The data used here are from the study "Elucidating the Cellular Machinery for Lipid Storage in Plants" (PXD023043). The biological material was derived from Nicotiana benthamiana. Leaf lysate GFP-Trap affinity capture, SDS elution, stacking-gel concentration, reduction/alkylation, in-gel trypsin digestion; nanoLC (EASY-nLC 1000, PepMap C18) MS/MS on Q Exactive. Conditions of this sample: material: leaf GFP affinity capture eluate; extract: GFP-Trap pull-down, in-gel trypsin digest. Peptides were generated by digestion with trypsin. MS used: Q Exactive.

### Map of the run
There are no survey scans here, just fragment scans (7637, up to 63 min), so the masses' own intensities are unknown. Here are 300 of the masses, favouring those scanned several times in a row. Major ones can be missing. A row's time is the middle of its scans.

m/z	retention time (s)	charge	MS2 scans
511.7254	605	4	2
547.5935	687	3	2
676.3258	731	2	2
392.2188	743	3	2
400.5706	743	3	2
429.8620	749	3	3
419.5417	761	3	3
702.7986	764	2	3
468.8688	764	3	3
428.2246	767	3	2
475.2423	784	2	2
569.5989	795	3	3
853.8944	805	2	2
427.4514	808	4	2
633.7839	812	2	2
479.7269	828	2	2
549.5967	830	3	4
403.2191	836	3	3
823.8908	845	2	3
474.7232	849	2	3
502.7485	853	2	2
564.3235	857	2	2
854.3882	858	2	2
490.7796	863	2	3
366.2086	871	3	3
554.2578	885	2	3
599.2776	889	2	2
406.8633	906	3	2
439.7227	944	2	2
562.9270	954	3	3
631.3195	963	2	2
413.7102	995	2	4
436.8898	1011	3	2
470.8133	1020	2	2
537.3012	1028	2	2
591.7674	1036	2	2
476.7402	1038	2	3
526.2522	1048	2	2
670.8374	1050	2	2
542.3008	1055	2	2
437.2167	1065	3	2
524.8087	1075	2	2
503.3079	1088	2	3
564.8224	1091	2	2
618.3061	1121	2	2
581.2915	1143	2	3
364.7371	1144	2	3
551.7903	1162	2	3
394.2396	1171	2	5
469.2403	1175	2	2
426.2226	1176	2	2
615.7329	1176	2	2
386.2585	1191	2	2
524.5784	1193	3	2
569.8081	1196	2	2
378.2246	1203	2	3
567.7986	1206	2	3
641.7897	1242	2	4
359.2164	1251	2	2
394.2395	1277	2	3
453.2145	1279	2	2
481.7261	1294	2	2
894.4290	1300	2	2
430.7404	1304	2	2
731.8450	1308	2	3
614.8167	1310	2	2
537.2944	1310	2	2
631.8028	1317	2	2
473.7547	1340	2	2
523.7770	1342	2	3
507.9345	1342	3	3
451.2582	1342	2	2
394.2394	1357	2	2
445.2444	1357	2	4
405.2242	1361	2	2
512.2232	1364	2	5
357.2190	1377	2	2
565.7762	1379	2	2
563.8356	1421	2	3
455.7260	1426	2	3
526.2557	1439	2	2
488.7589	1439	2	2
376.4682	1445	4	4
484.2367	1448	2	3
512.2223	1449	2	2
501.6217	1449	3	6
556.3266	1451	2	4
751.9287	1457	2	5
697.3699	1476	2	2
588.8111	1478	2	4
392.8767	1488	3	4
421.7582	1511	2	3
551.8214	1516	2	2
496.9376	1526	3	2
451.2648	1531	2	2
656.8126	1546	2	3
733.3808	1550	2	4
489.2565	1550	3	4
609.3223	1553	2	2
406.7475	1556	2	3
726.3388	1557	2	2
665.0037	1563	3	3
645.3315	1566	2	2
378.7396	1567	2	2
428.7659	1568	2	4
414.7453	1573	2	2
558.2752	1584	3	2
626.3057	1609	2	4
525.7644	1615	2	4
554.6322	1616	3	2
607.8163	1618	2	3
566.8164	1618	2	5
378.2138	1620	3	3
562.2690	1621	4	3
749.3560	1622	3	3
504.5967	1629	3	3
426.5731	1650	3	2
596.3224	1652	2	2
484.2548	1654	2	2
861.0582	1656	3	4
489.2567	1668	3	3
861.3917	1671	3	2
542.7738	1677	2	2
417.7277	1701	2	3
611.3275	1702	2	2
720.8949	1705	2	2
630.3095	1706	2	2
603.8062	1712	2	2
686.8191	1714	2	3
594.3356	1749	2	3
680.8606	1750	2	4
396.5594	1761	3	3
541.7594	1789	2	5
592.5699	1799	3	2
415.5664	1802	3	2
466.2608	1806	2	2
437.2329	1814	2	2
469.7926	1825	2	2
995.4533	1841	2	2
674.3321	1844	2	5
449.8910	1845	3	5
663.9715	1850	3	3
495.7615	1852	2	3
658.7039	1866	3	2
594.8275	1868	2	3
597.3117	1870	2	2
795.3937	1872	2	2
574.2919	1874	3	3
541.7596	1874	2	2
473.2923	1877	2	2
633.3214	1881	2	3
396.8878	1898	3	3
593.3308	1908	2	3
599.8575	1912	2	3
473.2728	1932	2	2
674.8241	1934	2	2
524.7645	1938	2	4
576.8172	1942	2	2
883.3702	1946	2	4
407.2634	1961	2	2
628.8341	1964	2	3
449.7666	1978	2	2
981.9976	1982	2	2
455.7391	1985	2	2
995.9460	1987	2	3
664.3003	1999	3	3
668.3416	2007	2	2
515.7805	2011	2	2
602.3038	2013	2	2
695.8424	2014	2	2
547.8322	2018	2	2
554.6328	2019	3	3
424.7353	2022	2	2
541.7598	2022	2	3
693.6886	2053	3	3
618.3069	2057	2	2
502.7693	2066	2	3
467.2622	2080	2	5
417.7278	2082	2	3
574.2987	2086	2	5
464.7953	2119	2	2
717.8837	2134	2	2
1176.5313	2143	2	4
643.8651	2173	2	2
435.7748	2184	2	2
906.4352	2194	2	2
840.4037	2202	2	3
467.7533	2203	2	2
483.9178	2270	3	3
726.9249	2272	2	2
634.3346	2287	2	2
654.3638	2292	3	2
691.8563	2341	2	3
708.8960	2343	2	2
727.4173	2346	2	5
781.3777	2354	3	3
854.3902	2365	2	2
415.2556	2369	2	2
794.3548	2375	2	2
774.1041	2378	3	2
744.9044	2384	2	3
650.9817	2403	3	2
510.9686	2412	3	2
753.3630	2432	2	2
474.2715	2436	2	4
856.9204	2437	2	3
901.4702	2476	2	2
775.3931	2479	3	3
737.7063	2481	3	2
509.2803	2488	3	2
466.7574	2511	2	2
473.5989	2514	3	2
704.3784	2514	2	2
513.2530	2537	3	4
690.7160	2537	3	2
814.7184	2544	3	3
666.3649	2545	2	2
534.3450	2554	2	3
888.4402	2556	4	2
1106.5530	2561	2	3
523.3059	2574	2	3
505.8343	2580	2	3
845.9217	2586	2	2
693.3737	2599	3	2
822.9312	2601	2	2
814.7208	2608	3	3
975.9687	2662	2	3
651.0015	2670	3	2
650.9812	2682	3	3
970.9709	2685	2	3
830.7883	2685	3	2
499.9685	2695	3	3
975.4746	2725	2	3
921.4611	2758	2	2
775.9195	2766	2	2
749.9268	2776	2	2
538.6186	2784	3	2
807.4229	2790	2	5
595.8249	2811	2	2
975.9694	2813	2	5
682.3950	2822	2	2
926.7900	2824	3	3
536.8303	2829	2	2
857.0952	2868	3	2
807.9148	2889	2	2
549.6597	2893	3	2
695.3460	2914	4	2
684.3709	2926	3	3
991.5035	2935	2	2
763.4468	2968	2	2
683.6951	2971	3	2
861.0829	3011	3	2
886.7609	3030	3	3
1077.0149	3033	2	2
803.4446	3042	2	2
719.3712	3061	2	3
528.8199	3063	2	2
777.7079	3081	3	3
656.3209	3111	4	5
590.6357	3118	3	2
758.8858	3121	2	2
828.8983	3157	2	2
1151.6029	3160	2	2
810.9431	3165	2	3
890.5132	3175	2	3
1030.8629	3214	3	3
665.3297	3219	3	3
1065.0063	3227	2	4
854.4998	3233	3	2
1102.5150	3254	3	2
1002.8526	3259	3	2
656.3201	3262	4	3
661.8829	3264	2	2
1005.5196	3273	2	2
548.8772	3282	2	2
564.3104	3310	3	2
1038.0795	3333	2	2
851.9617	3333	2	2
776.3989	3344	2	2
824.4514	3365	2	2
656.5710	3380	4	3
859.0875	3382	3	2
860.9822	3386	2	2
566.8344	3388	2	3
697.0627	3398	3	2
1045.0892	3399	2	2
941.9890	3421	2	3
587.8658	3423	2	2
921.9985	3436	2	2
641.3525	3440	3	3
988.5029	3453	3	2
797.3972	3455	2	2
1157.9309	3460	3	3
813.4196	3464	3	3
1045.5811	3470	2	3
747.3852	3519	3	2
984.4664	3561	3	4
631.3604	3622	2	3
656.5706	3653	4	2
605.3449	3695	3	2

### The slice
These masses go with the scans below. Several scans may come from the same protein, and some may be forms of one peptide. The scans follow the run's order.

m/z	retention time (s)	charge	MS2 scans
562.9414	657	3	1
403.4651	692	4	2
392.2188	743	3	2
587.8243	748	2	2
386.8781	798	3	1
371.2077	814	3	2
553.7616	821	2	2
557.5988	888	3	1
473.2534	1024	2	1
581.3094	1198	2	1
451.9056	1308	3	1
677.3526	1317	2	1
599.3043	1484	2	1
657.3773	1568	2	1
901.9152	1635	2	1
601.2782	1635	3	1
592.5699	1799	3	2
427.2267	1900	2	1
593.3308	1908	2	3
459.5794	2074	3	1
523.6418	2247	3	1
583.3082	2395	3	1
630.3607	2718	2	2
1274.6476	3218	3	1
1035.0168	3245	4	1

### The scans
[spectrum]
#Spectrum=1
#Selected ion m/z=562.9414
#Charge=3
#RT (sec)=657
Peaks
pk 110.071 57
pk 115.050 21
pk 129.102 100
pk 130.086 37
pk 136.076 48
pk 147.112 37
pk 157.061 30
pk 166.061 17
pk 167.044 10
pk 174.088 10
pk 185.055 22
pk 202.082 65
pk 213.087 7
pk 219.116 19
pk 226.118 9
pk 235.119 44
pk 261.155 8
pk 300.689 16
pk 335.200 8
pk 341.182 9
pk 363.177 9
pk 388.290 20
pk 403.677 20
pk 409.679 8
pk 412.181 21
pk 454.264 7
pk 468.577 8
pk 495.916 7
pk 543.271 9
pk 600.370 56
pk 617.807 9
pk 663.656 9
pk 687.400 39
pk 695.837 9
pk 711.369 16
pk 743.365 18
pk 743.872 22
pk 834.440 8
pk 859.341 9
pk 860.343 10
First choice: SNPHQTSTM[Oxidation]SPDKIK
Chance of being right: 0.90
From: MLP-like protein 43 (A0A5B9Y6Q5, Nicotiana benthamiana)
What each peak is:
147.112  y1
388.290  y3
600.370  y5
300.689  y5^2
687.400  y6
834.440  y7
743.365  y13^2
495.916  y13^3
202.082  b2
129.102  y1-18
130.086  y1-17
335.200  y6-18^2
617.807  y11-17^2
711.369  y13-64^2
185.055  b2-17
174.088  a2
213.087  int PD
235.119  int PH
341.182  int PDK
363.177  int PHQ
454.264  int PDKI
110.071  H immonium
743.872  y13^2 M+1

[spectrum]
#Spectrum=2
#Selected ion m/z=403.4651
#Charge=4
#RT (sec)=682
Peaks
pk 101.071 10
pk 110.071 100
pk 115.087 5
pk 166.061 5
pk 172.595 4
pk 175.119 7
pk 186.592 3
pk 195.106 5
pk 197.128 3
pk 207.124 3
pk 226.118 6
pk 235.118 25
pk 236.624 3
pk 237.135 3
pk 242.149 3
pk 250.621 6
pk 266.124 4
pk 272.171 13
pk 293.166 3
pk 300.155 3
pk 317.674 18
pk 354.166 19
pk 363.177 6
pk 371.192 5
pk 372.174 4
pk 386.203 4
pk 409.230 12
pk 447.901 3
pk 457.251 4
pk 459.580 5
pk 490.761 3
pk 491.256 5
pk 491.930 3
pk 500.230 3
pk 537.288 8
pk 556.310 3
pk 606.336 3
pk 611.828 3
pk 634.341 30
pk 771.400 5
First choice: HPHQIQVHPQHPR
Chance of being right: 0.99
From: Oleosin (LOC104222876, A0A1U7W5M3, Nicotiana sylvestris)
What each peak is:
175.119  y1
272.171  y2
409.230  y3
537.288  y4
634.341  y5
317.674  y5^2
771.400  y6
386.203  y6^2
556.310  y9^2
459.580  y11^3
491.930  y12^3
235.118  b2
372.174  b3
186.592  b3^2
500.230  b4
250.621  b4^2
371.192  b6^2
491.256  y8-17^2
611.828  y10-17^2
354.166  b3-18
207.124  a2
226.118  int PQ
237.135  int VH
242.149  int QI
266.124  int HQ
363.177  int PHQ
101.071  Q immonium
110.071  H immonium

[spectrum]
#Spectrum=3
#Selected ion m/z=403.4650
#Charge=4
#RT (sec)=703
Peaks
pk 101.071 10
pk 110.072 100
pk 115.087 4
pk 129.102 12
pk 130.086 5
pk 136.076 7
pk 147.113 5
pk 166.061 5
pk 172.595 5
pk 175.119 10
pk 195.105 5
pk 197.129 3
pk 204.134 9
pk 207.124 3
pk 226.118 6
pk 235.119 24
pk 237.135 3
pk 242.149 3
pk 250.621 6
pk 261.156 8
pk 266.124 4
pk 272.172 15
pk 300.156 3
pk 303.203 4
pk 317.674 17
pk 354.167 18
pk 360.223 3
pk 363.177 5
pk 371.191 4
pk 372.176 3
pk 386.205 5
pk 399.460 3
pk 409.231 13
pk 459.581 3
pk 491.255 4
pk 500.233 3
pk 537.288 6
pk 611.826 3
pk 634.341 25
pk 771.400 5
The same precursor as scan 2 and at about the same time. Recurring here: scan 2's y2, y3, y4, y5, y5^2, y6, y6^2 and y11^3.
First choice: HPHQIQVHPQHPR
Chance of being right: 0.99
From: Oleosin (LOC104222876, A0A1U7W5M3, Nicotiana sylvestris)
What each peak is:
175.119  y1
272.172  y2
409.231  y3
537.288  y4
634.341  y5
317.674  y5^2
771.400  y6
386.205  y6^2
459.581  y11^3
235.119  b2
372.176  b3
500.233  b4
250.621  b4^2
371.191  b6^2
491.255  y8-17^2
611.826  y10-17^2
354.167  b3-18
207.124  a2
226.118  int PQ
237.135  int VH
242.149  int QI
266.124  int HQ
363.177  int PHQ
101.071  Q immonium
110.072  H immonium

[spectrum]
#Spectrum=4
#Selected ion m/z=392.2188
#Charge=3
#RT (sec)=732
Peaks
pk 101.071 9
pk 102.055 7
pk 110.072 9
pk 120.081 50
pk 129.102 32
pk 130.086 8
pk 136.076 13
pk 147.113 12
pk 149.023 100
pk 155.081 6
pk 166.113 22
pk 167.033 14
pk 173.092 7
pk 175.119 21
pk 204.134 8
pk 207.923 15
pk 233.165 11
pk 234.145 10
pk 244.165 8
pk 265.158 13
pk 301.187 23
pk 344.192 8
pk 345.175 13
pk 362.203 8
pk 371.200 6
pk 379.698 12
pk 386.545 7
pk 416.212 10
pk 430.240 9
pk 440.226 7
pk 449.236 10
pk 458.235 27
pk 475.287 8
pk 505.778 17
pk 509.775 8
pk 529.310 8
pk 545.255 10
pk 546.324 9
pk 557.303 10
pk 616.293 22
First choice: TKDVGQAIQSK
Chance of being right: 0.99
From: Oleosin (LOC104222876, A0A1U7W5M3, Nicotiana sylvestris)
What each peak is:
147.113  y1
234.145  y2
362.203  y3
475.287  y4
546.324  y5
345.175  b3
173.092  b3^2
129.102  y1-18
130.086  y1-17
344.192  y3-18
386.545  p-17^3
101.071  Q immonium

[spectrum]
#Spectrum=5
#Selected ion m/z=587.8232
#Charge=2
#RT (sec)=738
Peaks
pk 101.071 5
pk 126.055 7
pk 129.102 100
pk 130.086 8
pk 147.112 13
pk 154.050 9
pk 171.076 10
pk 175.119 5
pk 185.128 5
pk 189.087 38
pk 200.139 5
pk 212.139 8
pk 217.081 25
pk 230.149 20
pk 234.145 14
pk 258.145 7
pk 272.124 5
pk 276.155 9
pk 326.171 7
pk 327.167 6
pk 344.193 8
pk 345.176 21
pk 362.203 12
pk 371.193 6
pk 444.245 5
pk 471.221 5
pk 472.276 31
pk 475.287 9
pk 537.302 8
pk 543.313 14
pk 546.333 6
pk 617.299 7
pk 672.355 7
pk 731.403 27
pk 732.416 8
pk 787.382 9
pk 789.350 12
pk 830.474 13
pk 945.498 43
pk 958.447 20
The same neutral mass as scan 4, in a different charge state and at about the same time. Shared peaks include scan 4's b3, y1, y2, y3 and y4.
First choice: TKDVGQAIQSK
Chance of being right: 0.99
From: Oleosin (LOC104222876, A0A1U7W5M3, Nicotiana sylvestris)
What each peak is:
147.112  y1
234.145  y2
362.203  y3
475.287  y4
731.403  y7
830.474  y8
945.498  y9
537.302  y10^2
230.149  b2
345.176  b3
444.245  b4
129.102  y1-18
130.086  y1-17
344.193  y3-18
212.139  b2-18
327.167  b3-18
272.124  int DVG
101.071  Q immonium

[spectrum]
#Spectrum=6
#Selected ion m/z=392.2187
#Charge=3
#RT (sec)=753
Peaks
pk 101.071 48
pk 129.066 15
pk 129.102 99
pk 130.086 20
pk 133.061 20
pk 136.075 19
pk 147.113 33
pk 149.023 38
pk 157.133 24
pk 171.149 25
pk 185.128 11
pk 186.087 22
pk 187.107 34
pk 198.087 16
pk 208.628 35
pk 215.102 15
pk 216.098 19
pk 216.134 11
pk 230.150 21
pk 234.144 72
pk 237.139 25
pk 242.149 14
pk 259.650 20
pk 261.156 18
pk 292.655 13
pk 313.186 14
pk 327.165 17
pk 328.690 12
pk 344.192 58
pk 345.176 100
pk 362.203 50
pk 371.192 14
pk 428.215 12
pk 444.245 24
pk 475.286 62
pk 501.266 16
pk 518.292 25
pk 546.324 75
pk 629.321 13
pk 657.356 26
The same precursor as scan 4 and at about the same time. Shared peaks include that scan's b3, y1, y2, y3, y4 and y5.
First choice: TKDVGQAIQSK
Chance of being right: 0.99
From: Oleosin (LOC104222876, A0A1U7W5M3, Nicotiana sylvestris)
What each peak is:
147.113  y1
234.144  y2
362.203  y3
475.286  y4
546.324  y5
230.150  b2
345.176  b3
444.245  b4
501.266  b5
629.321  b6
129.102  y1-18
130.086  y1-17
216.134  y2-18
344.192  y3-18
657.356  y6-17
328.690  y6-18^2
327.165  b3-18
157.133  int AI-28
185.128  int AI
186.087  int GQ
187.107  int DV-28
198.087  int QS-18
215.102  int DV
216.098  int QS
242.149  int IQ
313.186  int QAI
101.071  Q immonium

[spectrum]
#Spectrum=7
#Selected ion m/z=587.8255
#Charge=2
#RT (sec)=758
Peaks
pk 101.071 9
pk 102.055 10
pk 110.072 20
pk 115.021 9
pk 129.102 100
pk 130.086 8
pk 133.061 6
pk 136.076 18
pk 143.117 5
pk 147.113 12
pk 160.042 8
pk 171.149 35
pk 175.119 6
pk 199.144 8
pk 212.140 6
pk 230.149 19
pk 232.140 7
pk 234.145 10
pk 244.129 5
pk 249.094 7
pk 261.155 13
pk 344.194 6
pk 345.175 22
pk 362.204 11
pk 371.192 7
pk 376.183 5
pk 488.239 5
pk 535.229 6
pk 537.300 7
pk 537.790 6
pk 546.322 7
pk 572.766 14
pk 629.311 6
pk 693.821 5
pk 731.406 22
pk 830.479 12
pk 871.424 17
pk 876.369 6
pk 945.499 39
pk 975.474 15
Same neutral mass as scan 4, in a different charge state and at about the same time. Shared peaks include that scan's b3, y1, y2, y3 and y5.
First choice: TKDVGQAIQSK
Chance of being right: 0.99
From: Oleosin (LOC104222876, A0A1U7W5M3, Nicotiana sylvestris)
What each peak is:
147.113  y1
234.145  y2
362.204  y3
546.322  y5
731.406  y7
830.479  y8
945.499  y9
537.300  y10^2
230.149  b2
345.175  b3
129.102  y1-18
130.086  y1-17
344.194  y3-18
212.140  b2-18
101.071  Q immonium

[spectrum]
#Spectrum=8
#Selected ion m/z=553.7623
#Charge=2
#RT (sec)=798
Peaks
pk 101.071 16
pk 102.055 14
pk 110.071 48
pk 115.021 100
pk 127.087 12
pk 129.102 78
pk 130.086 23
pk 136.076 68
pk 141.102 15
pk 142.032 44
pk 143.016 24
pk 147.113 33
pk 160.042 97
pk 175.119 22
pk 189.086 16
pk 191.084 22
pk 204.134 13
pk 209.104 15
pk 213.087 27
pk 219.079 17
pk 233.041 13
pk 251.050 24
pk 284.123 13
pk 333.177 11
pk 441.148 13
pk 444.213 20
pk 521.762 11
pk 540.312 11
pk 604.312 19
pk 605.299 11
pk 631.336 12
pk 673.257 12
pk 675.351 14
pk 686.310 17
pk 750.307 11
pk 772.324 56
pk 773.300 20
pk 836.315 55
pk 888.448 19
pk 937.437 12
First choice: M[Oxidation]ADAAAQVGQ[Deamidated]K
Chance of being right: 0.50
From: Oleosin (LOC104222876, A0A1U7W5M3, Nicotiana sylvestris), if the peptide is right
What each peak is:
147.113  y1
333.177  y3
631.336  y6
888.448  y9
219.079  b2
129.102  y1-18
130.086  y1-17
191.084  a2
521.762  p-64^2
101.071  Q immonium

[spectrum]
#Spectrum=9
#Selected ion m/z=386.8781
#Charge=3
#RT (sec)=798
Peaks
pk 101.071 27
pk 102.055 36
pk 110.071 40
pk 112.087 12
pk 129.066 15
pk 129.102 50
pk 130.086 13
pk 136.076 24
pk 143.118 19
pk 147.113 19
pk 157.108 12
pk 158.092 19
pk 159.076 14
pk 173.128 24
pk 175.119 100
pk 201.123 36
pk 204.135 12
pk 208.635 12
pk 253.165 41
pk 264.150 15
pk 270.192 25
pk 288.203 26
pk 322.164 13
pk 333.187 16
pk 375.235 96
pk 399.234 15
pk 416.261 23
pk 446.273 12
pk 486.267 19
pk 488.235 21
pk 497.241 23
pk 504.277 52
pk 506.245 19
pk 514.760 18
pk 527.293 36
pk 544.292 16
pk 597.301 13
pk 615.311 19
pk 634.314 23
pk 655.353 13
First choice: LREQQESIR
Chance of being right: 0.99
From: Peptide chain release factor 1-like, mitochondrial (LOC104225606, A0A1U7WES7, Nicotiana sylvestris)
What each peak is:
175.119  y1
288.203  y2
375.235  y3
504.277  y4
270.192  b2
399.234  b3
527.293  b4
264.150  b4^2
655.353  b5
157.108  y1-18
158.092  y1-17
486.267  y4-18
615.311  y5-17
514.760  y8-17^2
253.165  b2-17
173.128  int SI-28
201.123  int SI
101.071  Q immonium
102.055  E immonium
112.087  R-17 immonium

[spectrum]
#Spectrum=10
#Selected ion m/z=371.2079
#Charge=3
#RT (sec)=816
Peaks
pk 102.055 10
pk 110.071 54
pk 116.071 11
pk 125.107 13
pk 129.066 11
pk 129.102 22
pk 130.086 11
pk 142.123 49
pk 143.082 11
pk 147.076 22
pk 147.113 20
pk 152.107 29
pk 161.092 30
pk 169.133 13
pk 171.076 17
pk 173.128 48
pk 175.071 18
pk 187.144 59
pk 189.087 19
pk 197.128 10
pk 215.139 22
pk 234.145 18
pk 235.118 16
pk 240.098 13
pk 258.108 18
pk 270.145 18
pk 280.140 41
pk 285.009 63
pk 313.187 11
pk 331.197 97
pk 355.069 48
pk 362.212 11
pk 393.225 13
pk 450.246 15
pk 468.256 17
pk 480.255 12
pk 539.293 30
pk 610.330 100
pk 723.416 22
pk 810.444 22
First choice: LTSSIAAHPSK
Chance of being right: 0.99
From: Farnesyl pyrophosphate synthase (LOC107806551, A0A1S4BBL2, Nicotiana tabacum)
What each peak is:
147.113  y1
234.145  y2
331.197  y3
468.256  y4
539.293  y5
610.330  y6
723.416  y7
362.212  y7^2
810.444  y8
215.139  b2
129.102  y1-18
130.086  y1-17
313.187  y3-18
450.246  y4-18
197.128  b2-18
187.144  a2
143.082  int AA
147.076  int SS-28
161.092  int TS-28
171.076  int TS-18
175.071  int SS
189.087  int TS
235.118  int HP
280.140  int AAH
393.225  int IAAH
110.071  H immonium

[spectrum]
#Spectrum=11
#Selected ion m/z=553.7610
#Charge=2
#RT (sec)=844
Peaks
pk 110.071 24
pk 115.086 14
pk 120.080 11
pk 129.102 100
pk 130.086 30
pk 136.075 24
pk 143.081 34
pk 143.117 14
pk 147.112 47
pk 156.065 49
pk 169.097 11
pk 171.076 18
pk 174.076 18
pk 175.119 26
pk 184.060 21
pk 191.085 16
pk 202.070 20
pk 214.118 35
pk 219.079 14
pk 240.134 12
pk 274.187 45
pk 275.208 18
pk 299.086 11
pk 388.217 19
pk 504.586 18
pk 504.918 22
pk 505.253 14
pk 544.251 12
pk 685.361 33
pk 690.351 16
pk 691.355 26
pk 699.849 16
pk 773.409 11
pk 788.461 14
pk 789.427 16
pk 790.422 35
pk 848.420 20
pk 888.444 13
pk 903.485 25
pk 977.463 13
First choice: M[Oxidation]ADAAAQVGQ[Deamidated]K
Chance of being right: 0.25
Could also be: M[Oxidation]ADAAAQ[Deamidated]VGQK, probability 0.25
From: Oleosin (LOC104222876, A0A1U7W5M3, Nicotiana sylvestris), if the peptide is right
What each peak is for the leading candidate:
147.112  y1
773.409  y8
888.444  y9
219.079  b2
129.102  y1-18
130.086  y1-17
685.361  y7-17
191.085  a2

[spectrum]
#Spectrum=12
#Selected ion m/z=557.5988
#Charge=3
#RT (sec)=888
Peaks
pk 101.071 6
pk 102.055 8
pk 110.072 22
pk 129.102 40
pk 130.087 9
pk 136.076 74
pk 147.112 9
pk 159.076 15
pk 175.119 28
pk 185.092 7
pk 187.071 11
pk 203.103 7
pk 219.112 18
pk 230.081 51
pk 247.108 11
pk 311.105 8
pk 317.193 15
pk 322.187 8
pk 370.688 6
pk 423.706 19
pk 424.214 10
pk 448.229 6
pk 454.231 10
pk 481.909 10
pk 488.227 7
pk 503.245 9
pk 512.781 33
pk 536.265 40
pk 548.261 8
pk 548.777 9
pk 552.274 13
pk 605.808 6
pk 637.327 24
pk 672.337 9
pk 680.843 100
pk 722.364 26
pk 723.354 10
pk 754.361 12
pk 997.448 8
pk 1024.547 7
First choice: YM[Oxidation]SGLKEEREDAAR
Chance of being right: 0.99
From: 6-phosphogluconate dehydrogenase, decarboxylating (LOC107777046, A0A1S3YKL6, Nicotiana tabacum)
What each peak is:
175.119  y1
317.193  y3
423.706  y7^2
488.227  y8^2
552.274  y9^2
637.327  y11^2
680.843  y12^2
454.231  y12^3
754.361  y13^2
503.245  y13^3
311.105  b2
722.364  y13-64^2
247.108  b2-64
536.265  p-64^3
159.076  int DA-28
187.071  int DA
102.055  E immonium
136.076  Y immonium

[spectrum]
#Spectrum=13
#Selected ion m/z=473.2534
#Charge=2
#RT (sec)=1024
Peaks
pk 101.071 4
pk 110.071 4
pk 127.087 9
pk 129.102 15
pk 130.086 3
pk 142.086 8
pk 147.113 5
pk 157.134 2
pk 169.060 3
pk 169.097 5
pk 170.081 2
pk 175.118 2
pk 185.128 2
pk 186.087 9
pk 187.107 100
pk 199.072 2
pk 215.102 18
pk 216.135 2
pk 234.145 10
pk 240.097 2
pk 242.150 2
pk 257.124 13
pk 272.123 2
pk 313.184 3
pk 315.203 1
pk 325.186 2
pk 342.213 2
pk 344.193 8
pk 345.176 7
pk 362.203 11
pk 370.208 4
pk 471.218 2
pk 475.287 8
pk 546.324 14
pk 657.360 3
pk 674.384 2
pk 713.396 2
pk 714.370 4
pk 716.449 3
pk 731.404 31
Against scan 5, this peptide measures about 229.14 Da lighter. Recurring here: that scan's y1, y2, y3, y4 and y7. Moved by the same mass: that scan's b4 to 215.102 (b2 here).
First choice: DVGQAIQSK
Chance of being right: 0.99
From: Oleosin (LOC104222876, A0A1U7W5M3, Nicotiana sylvestris)
What each peak is:
147.113  y1
234.145  y2
362.203  y3
475.287  y4
546.324  y5
674.384  y6
731.404  y7
215.102  b2
272.123  b3
471.218  b5
129.102  y1-18
130.086  y1-17
216.135  y2-18
344.193  y3-18
345.176  y3-17
657.360  y6-17
713.396  y7-18
187.107  a2
157.134  int AI-28
185.128  int AI
186.087  int GQ
242.150  int IQ
257.124  int GQA
313.184  int QAI
370.208  int GQAI
101.071  Q immonium

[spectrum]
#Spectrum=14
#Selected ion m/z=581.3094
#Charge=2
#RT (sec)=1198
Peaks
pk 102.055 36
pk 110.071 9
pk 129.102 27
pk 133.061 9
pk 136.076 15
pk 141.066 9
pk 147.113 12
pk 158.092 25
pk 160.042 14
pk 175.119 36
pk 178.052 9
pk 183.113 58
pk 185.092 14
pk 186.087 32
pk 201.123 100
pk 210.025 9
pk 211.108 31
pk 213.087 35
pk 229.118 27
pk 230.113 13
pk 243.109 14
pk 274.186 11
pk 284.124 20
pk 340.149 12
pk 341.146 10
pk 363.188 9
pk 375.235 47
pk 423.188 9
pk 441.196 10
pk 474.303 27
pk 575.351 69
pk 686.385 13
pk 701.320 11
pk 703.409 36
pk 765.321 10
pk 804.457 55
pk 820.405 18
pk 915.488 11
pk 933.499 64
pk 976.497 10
First choice: EVETQTVTVR
Chance of being right: 0.99
From: threonine--tRNA ligase (LOC104241980, A0A1U7Y022, Nicotiana sylvestris)
What each peak is:
175.119  y1
274.186  y2
375.235  y3
474.303  y4
575.351  y5
703.409  y6
804.457  y7
933.499  y8
229.118  b2
158.092  y1-17
686.385  y6-17
915.488  y8-18
211.108  b2-18
340.149  b3-18
441.196  b4-18
102.055  a1
201.123  a2
230.113  int TQ

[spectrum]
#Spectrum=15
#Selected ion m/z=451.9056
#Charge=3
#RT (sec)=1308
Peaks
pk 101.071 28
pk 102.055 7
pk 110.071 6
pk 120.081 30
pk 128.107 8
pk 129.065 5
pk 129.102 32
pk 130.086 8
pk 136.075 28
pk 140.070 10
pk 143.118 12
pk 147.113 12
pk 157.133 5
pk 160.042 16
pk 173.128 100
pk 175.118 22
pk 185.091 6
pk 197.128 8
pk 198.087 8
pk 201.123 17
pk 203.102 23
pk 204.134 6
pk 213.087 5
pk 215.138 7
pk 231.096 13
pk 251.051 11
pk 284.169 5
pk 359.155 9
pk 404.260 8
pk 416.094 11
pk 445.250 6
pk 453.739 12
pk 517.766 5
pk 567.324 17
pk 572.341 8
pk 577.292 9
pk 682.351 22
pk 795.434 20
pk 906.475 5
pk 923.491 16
First choice: TVTEQLDYTKR
Chance of being right: 0.99
From: Oleosin (LOC104222876, A0A1U7W5M3, Nicotiana sylvestris)
What each peak is:
175.118  y1
404.260  y3
567.324  y4
284.169  y4^2
682.351  y5
795.434  y6
923.491  y7
577.292  y9^2
201.123  b2
453.739  y7-17^2
517.766  y8-18^2
173.128  a2
203.102  int TE-28
213.087  int TE-18
231.096  int TE
359.155  int TEQ
101.071  Q immonium
102.055  E immonium
136.075  Y immonium

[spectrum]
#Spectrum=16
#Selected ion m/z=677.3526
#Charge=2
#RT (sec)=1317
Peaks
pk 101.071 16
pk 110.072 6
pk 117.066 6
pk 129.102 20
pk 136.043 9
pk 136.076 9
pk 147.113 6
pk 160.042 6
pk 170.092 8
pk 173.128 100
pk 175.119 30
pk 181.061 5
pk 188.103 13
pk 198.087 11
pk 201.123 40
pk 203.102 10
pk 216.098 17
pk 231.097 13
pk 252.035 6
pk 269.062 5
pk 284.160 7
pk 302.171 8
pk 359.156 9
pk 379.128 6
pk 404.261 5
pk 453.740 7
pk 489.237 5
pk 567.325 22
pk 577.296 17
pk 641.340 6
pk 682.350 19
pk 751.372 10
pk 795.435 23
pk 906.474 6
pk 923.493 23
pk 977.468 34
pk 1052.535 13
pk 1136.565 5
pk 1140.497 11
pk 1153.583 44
Same neutral mass as scan 15, in a different charge state and at about the same time. Recurring here: scan 15's b2, y1, y3, y4, y5, y6, y7 and y9^2.
First choice: TVTEQLDYTKR
Chance of being right: 0.99
From: Oleosin (LOC104222876, A0A1U7W5M3, Nicotiana sylvestris)
What each peak is:
175.119  y1
404.261  y3
567.325  y4
682.350  y5
795.435  y6
923.493  y7
1052.535  y8
1153.583  y9
577.296  y9^2
201.123  b2
302.171  b3
906.474  y7-17
453.740  y7-17^2
1136.565  y9-17
284.160  b3-18
173.128  a2
203.102  int TE-28
231.097  int TE
359.156  int TEQ
101.071  Q immonium
136.076  Y immonium

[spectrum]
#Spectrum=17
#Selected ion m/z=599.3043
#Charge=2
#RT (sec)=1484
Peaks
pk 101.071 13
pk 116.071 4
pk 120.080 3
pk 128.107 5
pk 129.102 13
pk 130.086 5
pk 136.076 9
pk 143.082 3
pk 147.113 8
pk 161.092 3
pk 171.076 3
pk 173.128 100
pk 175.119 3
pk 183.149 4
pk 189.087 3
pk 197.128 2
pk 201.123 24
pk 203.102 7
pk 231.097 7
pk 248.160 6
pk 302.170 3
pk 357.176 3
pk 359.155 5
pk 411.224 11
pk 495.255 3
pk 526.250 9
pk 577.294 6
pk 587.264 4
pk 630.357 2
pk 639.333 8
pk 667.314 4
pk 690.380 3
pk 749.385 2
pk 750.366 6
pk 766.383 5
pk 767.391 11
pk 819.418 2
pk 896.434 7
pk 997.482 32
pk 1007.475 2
Relative to scan 16, the neutral mass is about 156.10 Da lighter. Recurring here: that scan's b2 and b3. Shifted by that mass: that scan's y3 to 248.160 (y2 here), y4 to 411.224 (y3 here), y5 to 526.250 (y4 here), y6 to 639.333 (y5 here), y7 to 767.391 (y6 here).
First choice: TVTEQLDYTK
Chance of being right: 0.99
From: Oleosin (LOC104222876, A0A1U7W5M3, Nicotiana sylvestris)
What each peak is:
147.113  y1
248.160  y2
411.224  y3
526.250  y4
639.333  y5
767.391  y6
896.434  y7
997.482  y8
201.123  b2
302.170  b3
129.102  y1-18
130.086  y1-17
749.385  y6-18
750.366  y6-17
173.128  a2
203.102  int TE-28
231.097  int TE
357.176  int QLD
359.155  int TEQ
101.071  Q immonium
136.076  Y immonium

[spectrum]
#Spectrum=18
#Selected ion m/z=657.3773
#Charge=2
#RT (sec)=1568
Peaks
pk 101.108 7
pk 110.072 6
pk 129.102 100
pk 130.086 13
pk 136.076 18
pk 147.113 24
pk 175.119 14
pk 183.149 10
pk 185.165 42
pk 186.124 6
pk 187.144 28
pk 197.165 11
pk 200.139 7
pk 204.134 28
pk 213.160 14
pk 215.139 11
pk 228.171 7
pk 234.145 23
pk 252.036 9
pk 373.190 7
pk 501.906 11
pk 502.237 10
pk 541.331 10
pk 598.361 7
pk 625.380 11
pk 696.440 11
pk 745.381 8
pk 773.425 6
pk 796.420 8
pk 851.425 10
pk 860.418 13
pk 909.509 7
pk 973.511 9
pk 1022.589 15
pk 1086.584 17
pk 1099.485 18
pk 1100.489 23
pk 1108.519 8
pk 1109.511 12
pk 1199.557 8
First choice: KVLLDM[Oxidation]GPPISK
Chance of being right: 0.99
From: Glutamate--glyoxylate aminotransferase 2 (LOC104216677, A0A1U7VJI5, Nicotiana sylvestris)
What each peak is:
147.113  y1
234.145  y2
541.331  y5
598.361  y6
745.381  y7
860.418  y8
973.511  y9
1086.584  y10
228.171  b2
773.425  b7
129.102  y1-18
130.086  y1-17
796.420  y8-64
909.509  y9-64
1022.589  y10-64
101.108  a1
625.380  p-64^2

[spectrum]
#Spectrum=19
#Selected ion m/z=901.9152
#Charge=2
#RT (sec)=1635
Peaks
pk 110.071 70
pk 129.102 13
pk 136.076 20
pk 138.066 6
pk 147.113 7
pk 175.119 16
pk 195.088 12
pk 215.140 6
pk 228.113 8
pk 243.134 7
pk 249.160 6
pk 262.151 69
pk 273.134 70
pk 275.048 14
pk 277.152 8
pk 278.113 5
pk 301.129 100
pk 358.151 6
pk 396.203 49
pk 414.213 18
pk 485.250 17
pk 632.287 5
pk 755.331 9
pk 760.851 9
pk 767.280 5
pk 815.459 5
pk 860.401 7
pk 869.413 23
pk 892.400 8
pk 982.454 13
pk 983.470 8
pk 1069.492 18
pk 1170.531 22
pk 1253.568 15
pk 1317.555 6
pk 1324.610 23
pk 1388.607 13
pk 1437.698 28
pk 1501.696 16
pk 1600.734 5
First choice: HYLAM[Oxidation]TSGGLGAYSDSR with an M+1 precursor
Chance of being right: 0.99
From: Glutamate--glyoxylate aminotransferase 2 (LOC104216677, A0A1U7VJI5, Nicotiana sylvestris)
What each peak is:
175.119  y1
262.151  y2
755.331  y7
982.454  y10
1069.492  y11
1170.531  y12
1388.607  y14
1501.696  y15
301.129  b2
414.213  b3
485.250  b4
632.287  b5
1253.568  y13-64
1324.610  y14-64
1437.698  y15-64
396.203  b3-18
273.134  a2
869.413  p-64^2
892.400  p-18^2
249.160  int YL-28
277.152  int YL
110.071  H immonium
136.076  Y immonium

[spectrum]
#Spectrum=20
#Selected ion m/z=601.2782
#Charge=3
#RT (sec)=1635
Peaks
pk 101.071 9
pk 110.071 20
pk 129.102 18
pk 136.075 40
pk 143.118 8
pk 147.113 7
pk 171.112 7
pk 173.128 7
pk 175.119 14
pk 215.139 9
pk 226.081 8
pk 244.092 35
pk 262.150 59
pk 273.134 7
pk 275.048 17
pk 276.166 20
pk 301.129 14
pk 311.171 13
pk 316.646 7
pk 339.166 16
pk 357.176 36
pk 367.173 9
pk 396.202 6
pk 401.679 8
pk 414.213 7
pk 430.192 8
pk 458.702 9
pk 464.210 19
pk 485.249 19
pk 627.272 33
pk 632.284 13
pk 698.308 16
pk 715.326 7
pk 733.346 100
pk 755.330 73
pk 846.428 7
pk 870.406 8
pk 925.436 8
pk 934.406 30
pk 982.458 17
First choice: HYLAM[Oxidation]TSGGLGAYSDSR
Chance of being right: 0.99
From: Glutamate--glyoxylate aminotransferase 2 (LOC104216677, A0A1U7VJI5, Nicotiana sylvestris)
What each peak is:
175.119  y1
262.150  y2
464.210  y4
627.272  y5
698.308  y6
755.330  y7
925.436  y9
982.458  y10
301.129  b2
414.213  b3
485.249  b4
632.284  b5
316.646  b5^2
367.173  b6^2
934.406  b9
396.202  b3-18
715.326  b6-18
401.679  b7-18^2
430.192  b8-18^2
870.406  b9-64
458.702  b9-18^2
273.134  a2
143.118  int GL-28
171.112  int GL
110.071  H immonium
136.075  Y immonium

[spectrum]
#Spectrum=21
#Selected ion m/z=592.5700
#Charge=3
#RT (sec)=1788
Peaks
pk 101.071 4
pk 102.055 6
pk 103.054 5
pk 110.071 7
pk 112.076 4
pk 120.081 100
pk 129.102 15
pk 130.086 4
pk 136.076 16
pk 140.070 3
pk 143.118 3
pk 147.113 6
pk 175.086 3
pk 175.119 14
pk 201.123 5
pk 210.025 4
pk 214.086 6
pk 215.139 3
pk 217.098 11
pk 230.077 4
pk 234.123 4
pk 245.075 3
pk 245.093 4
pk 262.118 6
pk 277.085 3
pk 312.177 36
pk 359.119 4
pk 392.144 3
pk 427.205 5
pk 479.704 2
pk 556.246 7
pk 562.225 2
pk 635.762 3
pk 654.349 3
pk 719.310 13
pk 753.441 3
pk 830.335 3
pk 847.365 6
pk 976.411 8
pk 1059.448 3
First choice: FNDEFM[Oxidation]EQYEDHR
Chance of being right: 0.99
From: Glutamate--glyoxylate aminotransferase 2 (LOC104216677, A0A1U7VJI5, Nicotiana sylvestris)
What each peak is:
175.119  y1
312.177  y2
427.205  y3
556.246  y4
719.310  y5
847.365  y6
976.411  y7
562.225  y8^2
635.762  y9^2
262.118  b2
830.335  y6-17
479.704  y7-18^2
1059.448  y8-64
245.093  b2-17
234.123  a2
230.077  int ND
245.075  int DE
277.085  int M[Oxidation]E
359.119  int NDE
392.144  int DEF
101.071  Q immonium
102.055  E immonium
110.071  H immonium
120.081  F immonium
136.076  Y immonium

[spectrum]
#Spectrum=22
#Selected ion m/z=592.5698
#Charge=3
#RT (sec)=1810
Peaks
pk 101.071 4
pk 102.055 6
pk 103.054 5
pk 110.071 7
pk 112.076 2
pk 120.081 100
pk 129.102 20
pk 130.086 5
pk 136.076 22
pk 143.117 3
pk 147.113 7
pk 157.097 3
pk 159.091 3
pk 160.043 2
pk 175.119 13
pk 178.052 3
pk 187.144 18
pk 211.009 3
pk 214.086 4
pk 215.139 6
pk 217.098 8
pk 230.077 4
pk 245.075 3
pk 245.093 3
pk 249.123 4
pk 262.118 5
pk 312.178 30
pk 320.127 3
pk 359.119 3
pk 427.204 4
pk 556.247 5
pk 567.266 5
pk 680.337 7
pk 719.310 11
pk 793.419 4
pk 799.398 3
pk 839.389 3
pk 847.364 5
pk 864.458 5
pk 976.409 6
Same precursor as scan 21 and at about the same time. The peaks in common include scan 21's b2, y1, y2, y3, y4, y5, y6 and y7.
First choice: FNDEFM[Oxidation]EQYEDHR
Chance of being right: 0.99
From: Glutamate--glyoxylate aminotransferase 2 (LOC104216677, A0A1U7VJI5, Nicotiana sylvestris)
What each peak is:
175.119  y1
312.178  y2
427.204  y3
556.247  y4
719.310  y5
847.364  y6
976.409  y7
262.118  b2
245.093  b2-17
230.077  int ND
245.075  int DE
359.119  int NDE
101.071  Q immonium
102.055  E immonium
110.071  H immonium
120.081  F immonium
136.076  Y immonium

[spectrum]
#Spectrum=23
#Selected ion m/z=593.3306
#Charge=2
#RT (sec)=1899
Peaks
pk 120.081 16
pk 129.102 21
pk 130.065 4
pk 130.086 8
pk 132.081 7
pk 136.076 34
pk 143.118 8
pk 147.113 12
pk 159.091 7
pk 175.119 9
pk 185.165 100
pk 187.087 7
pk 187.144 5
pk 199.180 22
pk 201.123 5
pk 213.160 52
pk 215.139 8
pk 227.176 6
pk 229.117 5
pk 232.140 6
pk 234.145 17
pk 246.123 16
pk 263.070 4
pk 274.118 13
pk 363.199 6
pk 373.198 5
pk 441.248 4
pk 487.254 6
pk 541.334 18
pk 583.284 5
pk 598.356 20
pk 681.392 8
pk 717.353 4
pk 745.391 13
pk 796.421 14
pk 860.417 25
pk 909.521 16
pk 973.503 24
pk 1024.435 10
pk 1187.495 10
Against scan 18, this peptide measures about 128.09 Da lighter. The peaks in common include that scan's y1, y2, y5, y6, y7, y8 and y9.
First choice: VLLDM[Oxidation]GPPISK
Chance of being right: 0.99
From: Glutamate--glyoxylate aminotransferase 2 (LOC104216677, A0A1U7VJI5, Nicotiana sylvestris)
What each peak is:
147.113  y1
234.145  y2
541.334  y5
598.356  y6
745.391  y7
373.198  y7^2
860.417  y8
973.503  y9
487.254  y9^2
213.160  b2
129.102  y1-18
130.086  y1-17
681.392  y7-64
796.421  y8-64
185.165  a2
199.180  int LL-28
201.123  int IS
227.176  int LL
229.117  int LD
263.070  int DM[Oxidation]

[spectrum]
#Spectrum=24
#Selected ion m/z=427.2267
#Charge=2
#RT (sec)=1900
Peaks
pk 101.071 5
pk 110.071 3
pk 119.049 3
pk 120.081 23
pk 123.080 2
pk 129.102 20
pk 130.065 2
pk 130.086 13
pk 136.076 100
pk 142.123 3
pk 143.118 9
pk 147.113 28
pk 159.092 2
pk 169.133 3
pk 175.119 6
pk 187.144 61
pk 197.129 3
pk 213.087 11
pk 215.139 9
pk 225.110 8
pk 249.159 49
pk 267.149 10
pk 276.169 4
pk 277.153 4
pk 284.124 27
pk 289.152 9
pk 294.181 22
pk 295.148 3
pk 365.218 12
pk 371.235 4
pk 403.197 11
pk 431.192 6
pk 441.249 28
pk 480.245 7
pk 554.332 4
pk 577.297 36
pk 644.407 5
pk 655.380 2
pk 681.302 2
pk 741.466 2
First choice: YLPDAFK
Chance of being right: 0.99
From: Ketol-acid reductoisomerase (LOC104242379, A0A1U7XXS5, Nicotiana sylvestris)
What each peak is:
147.113  y1
294.181  y2
365.218  y3
480.245  y4
577.297  y5
289.152  y5^2
277.153  b2
129.102  y1-18
130.086  y1-17
276.169  y2-18
249.159  a2
213.087  int PD
284.124  int PDA
431.192  int PDAF
120.081  F immonium
136.076  Y immonium

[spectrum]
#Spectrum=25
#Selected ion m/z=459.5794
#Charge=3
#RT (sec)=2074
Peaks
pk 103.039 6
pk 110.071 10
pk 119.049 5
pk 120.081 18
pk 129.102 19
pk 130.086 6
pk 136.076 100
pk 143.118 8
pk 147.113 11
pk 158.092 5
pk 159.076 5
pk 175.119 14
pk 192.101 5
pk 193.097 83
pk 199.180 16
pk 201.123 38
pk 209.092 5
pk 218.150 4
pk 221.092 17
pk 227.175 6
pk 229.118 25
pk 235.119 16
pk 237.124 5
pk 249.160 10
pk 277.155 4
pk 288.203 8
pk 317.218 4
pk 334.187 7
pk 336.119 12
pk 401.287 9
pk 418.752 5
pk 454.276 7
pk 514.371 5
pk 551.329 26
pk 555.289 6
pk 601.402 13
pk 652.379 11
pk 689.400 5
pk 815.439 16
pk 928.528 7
First choice: GYDLLYTPHVAK
Chance of being right: 0.99
From: threonine--tRNA ligase (LOC104241980, A0A1U7Y022, Nicotiana sylvestris)
What each peak is:
147.113  y1
218.150  y2
317.218  y3
454.276  y4
551.329  y5
652.379  y6
815.439  y7
928.528  y8
221.092  b2
336.119  b3
129.102  y1-18
130.086  y1-17
201.123  y2-17
193.097  a2
199.180  int LL-28
227.175  int LL
229.118  int DL
235.119  int PH
249.160  int LY-28
277.155  int LY
334.187  int PHV
110.071  H immonium
136.076  Y immonium

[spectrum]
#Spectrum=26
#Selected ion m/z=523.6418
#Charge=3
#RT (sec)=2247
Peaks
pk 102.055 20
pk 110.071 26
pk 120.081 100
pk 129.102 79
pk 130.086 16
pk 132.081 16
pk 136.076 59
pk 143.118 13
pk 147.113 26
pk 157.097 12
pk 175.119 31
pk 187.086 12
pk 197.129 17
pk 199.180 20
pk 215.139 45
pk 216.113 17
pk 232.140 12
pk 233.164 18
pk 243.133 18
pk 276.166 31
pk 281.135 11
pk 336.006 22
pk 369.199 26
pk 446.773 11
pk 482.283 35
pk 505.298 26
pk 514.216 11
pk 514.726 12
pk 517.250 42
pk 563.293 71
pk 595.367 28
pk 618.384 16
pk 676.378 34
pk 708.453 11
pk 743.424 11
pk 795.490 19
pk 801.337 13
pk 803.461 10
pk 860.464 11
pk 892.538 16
First choice: no peptide assigned
A peptide near this m/z would explain some peaks: RPPPDLPSLLLHGR, charge 3, m/z 523.31; its peaks: y1 175.119, y2 232.140, y3 369.199, y4 482.283, b5 563.293, y5 595.367, b6 676.378, y6 708.453, b8 860.464, y8 892.538

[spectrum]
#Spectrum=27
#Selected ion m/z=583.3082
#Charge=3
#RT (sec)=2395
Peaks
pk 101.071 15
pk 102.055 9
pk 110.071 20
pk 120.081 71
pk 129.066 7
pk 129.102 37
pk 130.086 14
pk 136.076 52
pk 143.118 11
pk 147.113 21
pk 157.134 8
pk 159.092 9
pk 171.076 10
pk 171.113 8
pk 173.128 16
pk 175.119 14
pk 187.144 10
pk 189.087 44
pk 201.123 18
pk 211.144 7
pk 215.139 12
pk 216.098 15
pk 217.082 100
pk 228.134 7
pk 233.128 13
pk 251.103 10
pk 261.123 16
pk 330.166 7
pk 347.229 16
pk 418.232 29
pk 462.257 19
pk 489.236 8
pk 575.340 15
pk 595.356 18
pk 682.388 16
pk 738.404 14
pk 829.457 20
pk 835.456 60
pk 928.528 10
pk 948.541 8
First choice: TNTEFVQVFSPTHLK
Chance of being right: 0.90
From: diaminopimelate epimerase (LOC104224558, A0A1U7WJV5, Nicotiana sylvestris)
What each peak is:
147.113  y1
595.356  y5
682.388  y6
829.457  y7
928.528  y8
216.098  b2
129.102  y1-18
130.086  y1-17
101.071  Q immonium
102.055  E immonium
110.071  H immonium
120.081  F immonium

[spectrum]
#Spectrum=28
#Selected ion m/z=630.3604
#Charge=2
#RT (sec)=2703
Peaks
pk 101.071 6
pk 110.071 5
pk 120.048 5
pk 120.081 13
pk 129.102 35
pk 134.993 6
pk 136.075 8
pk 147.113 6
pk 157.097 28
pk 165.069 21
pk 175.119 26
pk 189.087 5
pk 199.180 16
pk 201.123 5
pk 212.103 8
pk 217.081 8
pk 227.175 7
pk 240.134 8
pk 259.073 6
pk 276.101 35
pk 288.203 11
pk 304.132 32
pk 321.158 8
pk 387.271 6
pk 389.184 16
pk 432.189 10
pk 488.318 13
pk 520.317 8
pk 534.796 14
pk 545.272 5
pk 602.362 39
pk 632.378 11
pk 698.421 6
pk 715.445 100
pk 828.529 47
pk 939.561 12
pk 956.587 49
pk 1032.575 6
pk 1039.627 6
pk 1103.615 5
First choice: GVM[Oxidation]QILNTVIR
Chance of being right: 0.99
From: Glutamate--glyoxylate aminotransferase 2 (LOC104216677, A0A1U7VJI5, Nicotiana sylvestris)
What each peak is:
175.119  y1
288.203  y2
387.271  y3
488.318  y4
602.362  y5
715.445  y6
828.529  y7
956.587  y8
1103.615  y9
157.097  b2
304.132  b3
432.189  b4
545.272  b5
698.421  y6-17
939.561  y8-17
1039.627  y9-64
240.134  b3-64
129.102  a2
199.180  int IL-28
201.123  int TV
227.175  int IL
276.101  int M[Oxidation]Q
389.184  int M[Oxidation]QI
101.071  Q immonium

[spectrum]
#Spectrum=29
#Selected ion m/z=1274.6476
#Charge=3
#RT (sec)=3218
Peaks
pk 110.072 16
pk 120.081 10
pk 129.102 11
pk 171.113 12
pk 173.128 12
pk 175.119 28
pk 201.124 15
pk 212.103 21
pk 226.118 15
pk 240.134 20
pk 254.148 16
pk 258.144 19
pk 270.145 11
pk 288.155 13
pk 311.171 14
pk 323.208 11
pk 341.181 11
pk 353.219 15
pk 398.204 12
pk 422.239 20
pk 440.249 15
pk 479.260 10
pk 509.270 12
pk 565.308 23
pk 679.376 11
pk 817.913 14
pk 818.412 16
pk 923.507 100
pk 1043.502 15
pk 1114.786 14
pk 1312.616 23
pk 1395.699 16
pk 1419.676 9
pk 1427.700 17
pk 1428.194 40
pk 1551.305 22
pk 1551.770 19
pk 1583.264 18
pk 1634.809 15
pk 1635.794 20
First choice: VASISLSPNVPGQIFM[Oxidation]GLM[Oxidation]VNPPKPGDISYDQYVR
Chance of being right: 0.60
From: Glutamate--glyoxylate aminotransferase 2 (LOC104216677, A0A1U7VJI5, Nicotiana sylvestris), if the peptide is right
What each peak is:
175.119  y1
565.308  y4
1312.616  y11
1634.809  y14
817.913  y14^2
1427.700  y25^2
171.113  b2
258.144  b3
1395.699  y25-64^2
240.134  b3-18
353.219  b4-18
440.249  b5-18
254.148  int VPG
270.145  int SIS-18
288.155  int SIS
311.171  int PNV
323.208  int PPK
398.204  int SPNV
120.081  F immonium
818.412  y14^2 M+1
1428.194  y25^2 M+1

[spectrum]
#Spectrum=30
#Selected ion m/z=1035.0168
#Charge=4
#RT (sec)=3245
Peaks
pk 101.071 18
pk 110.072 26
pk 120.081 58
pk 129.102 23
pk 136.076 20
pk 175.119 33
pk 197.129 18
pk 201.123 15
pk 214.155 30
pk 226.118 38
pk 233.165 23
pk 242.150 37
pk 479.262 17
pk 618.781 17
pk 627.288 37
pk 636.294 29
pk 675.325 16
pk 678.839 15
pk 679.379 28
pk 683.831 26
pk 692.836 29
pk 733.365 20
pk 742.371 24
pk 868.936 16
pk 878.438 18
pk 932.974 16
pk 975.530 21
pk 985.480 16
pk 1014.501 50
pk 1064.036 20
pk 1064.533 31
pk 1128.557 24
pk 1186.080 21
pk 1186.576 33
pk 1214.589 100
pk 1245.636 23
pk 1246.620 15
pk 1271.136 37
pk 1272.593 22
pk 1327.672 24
First choice: QIIQFC[Carbamidomethyl]HQESLVLLGDEVYQQNIYQDERPFISAR
Chance of being right: 0.90
From: Glutamate--glyoxylate aminotransferase 2 (LOC104216677, A0A1U7VJI5, Nicotiana sylvestris)
What each peak is:
175.119  y1
975.530  y8
868.936  y14^2
932.974  y15^2
1014.501  y16^2
1064.036  y17^2
1128.557  y18^2
1186.080  y19^2
1214.589  y20^2
1271.136  y21^2
1327.672  y22^2
242.150  b2
636.294  b10^2
692.836  b11^2
742.371  b12^2
479.262  y8-18^2
627.288  b10-18^2
683.831  b11-18^2
733.365  b12-18^2
101.071  a1
214.155  a2
201.123  int SL
110.072  H immonium
120.081  F immonium
136.076  Y immonium
1064.533  y17^2 M+1
1186.576  y19^2 M+1

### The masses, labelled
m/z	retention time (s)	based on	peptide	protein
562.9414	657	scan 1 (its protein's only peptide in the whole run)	SNPHQTSTM[Oxidation]SPDKIK	MLP-like protein 43 (A0A5B9Y6Q5) (rests on one peptide)
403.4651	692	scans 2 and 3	HPHQIQVHPQHPR	Oleosin (A0A1U7W5M3)
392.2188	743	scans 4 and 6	TKDVGQAIQSK	Oleosin (A0A1U7W5M3)
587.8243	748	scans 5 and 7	TKDVGQAIQSK	Oleosin (A0A1U7W5M3)
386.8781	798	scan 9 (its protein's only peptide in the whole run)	LREQQESIR	Peptide chain release factor 1-like, mitochondrial (A0A1U7WES7) (rests on one peptide)
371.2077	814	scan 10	LTSSIAAHPSK	Farnesyl pyrophosphate synthase (A0A1S4BBL2)
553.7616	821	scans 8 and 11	M[Oxidation]ADAAAQVGQ[Deamidated]K (uncertain)	Oleosin (A0A1U7W5M3), if the peptide is right
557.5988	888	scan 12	YM[Oxidation]SGLKEEREDAAR	6-phosphogluconate dehydrogenase, decarboxylating (A0A1S3YKL6)
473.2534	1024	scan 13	DVGQAIQSK	Oleosin (A0A1U7W5M3)
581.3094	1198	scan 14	EVETQTVTVR	threonine--tRNA ligase (A0A1U7Y022)
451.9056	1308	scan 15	TVTEQLDYTKR	Oleosin (A0A1U7W5M3)
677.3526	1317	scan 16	TVTEQLDYTKR	Oleosin (A0A1U7W5M3)
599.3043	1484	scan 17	TVTEQLDYTK	Oleosin (A0A1U7W5M3)
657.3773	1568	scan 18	KVLLDM[Oxidation]GPPISK	Glutamate--glyoxylate aminotransferase 2 (A0A1U7VJI5)
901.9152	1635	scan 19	HYLAM[Oxidation]TSGGLGAYSDSR with an M+1 precursor	Glutamate--glyoxylate aminotransferase 2 (A0A1U7VJI5)
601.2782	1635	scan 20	HYLAM[Oxidation]TSGGLGAYSDSR	Glutamate--glyoxylate aminotransferase 2 (A0A1U7VJI5)
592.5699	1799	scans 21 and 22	FNDEFM[Oxidation]EQYEDHR	Glutamate--glyoxylate aminotransferase 2 (A0A1U7VJI5)
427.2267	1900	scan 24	YLPDAFK	Ketol-acid reductoisomerase (A0A1U7XXS5)
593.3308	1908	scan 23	VLLDM[Oxidation]GPPISK	Glutamate--glyoxylate aminotransferase 2 (A0A1U7VJI5)
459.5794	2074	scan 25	GYDLLYTPHVAK	threonine--tRNA ligase (A0A1U7Y022)
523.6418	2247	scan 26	unknown	-
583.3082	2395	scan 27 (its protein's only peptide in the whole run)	TNTEFVQVFSPTHLK	diaminopimelate epimerase (A0A1U7WJV5) (rests on one peptide)
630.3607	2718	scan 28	GVM[Oxidation]QILNTVIR	Glutamate--glyoxylate aminotransferase 2 (A0A1U7VJI5)
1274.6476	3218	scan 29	VASISLSPNVPGQIFM[Oxidation]GLM[Oxidation]VNPPKPGDISYDQYVR (uncertain)	Glutamate--glyoxylate aminotransferase 2 (A0A1U7VJI5), if the peptide is right
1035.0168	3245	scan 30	QIIQFC[Carbamidomethyl]HQESLVLLGDEVYQQNIYQDERPFISAR	Glutamate--glyoxylate aminotransferase 2 (A0A1U7VJI5)

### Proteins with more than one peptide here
- Scans 2, 3, 4, 5, 6, 7, 13, 15, 16 and 17: 5 peptides of Oleosin (LOC104222876, A0A1U7W5M3, Nicotiana sylvestris). These scans cover residues 6-18, 119-129 and 146-156 of its 166 residues. Scans 8 and 11 may belong here too.
- Scans 14 and 25: 2 peptides of threonine--tRNA ligase (LOC104241980, A0A1U7Y022, Nicotiana sylvestris). These scans cover residues 328-339 and 639-648 of its 677 residues.
- Scans 18, 19, 20, 21, 22, 23, 28 and 30: 6 peptides of Glutamate--glyoxylate aminotransferase 2 (LOC104216677, A0A1U7VJI5, Nicotiana sylvestris). These scans cover residues 91-107, 142-152, 234-279 and 464-476 of its 481 residues. Scan 29 may belong here too.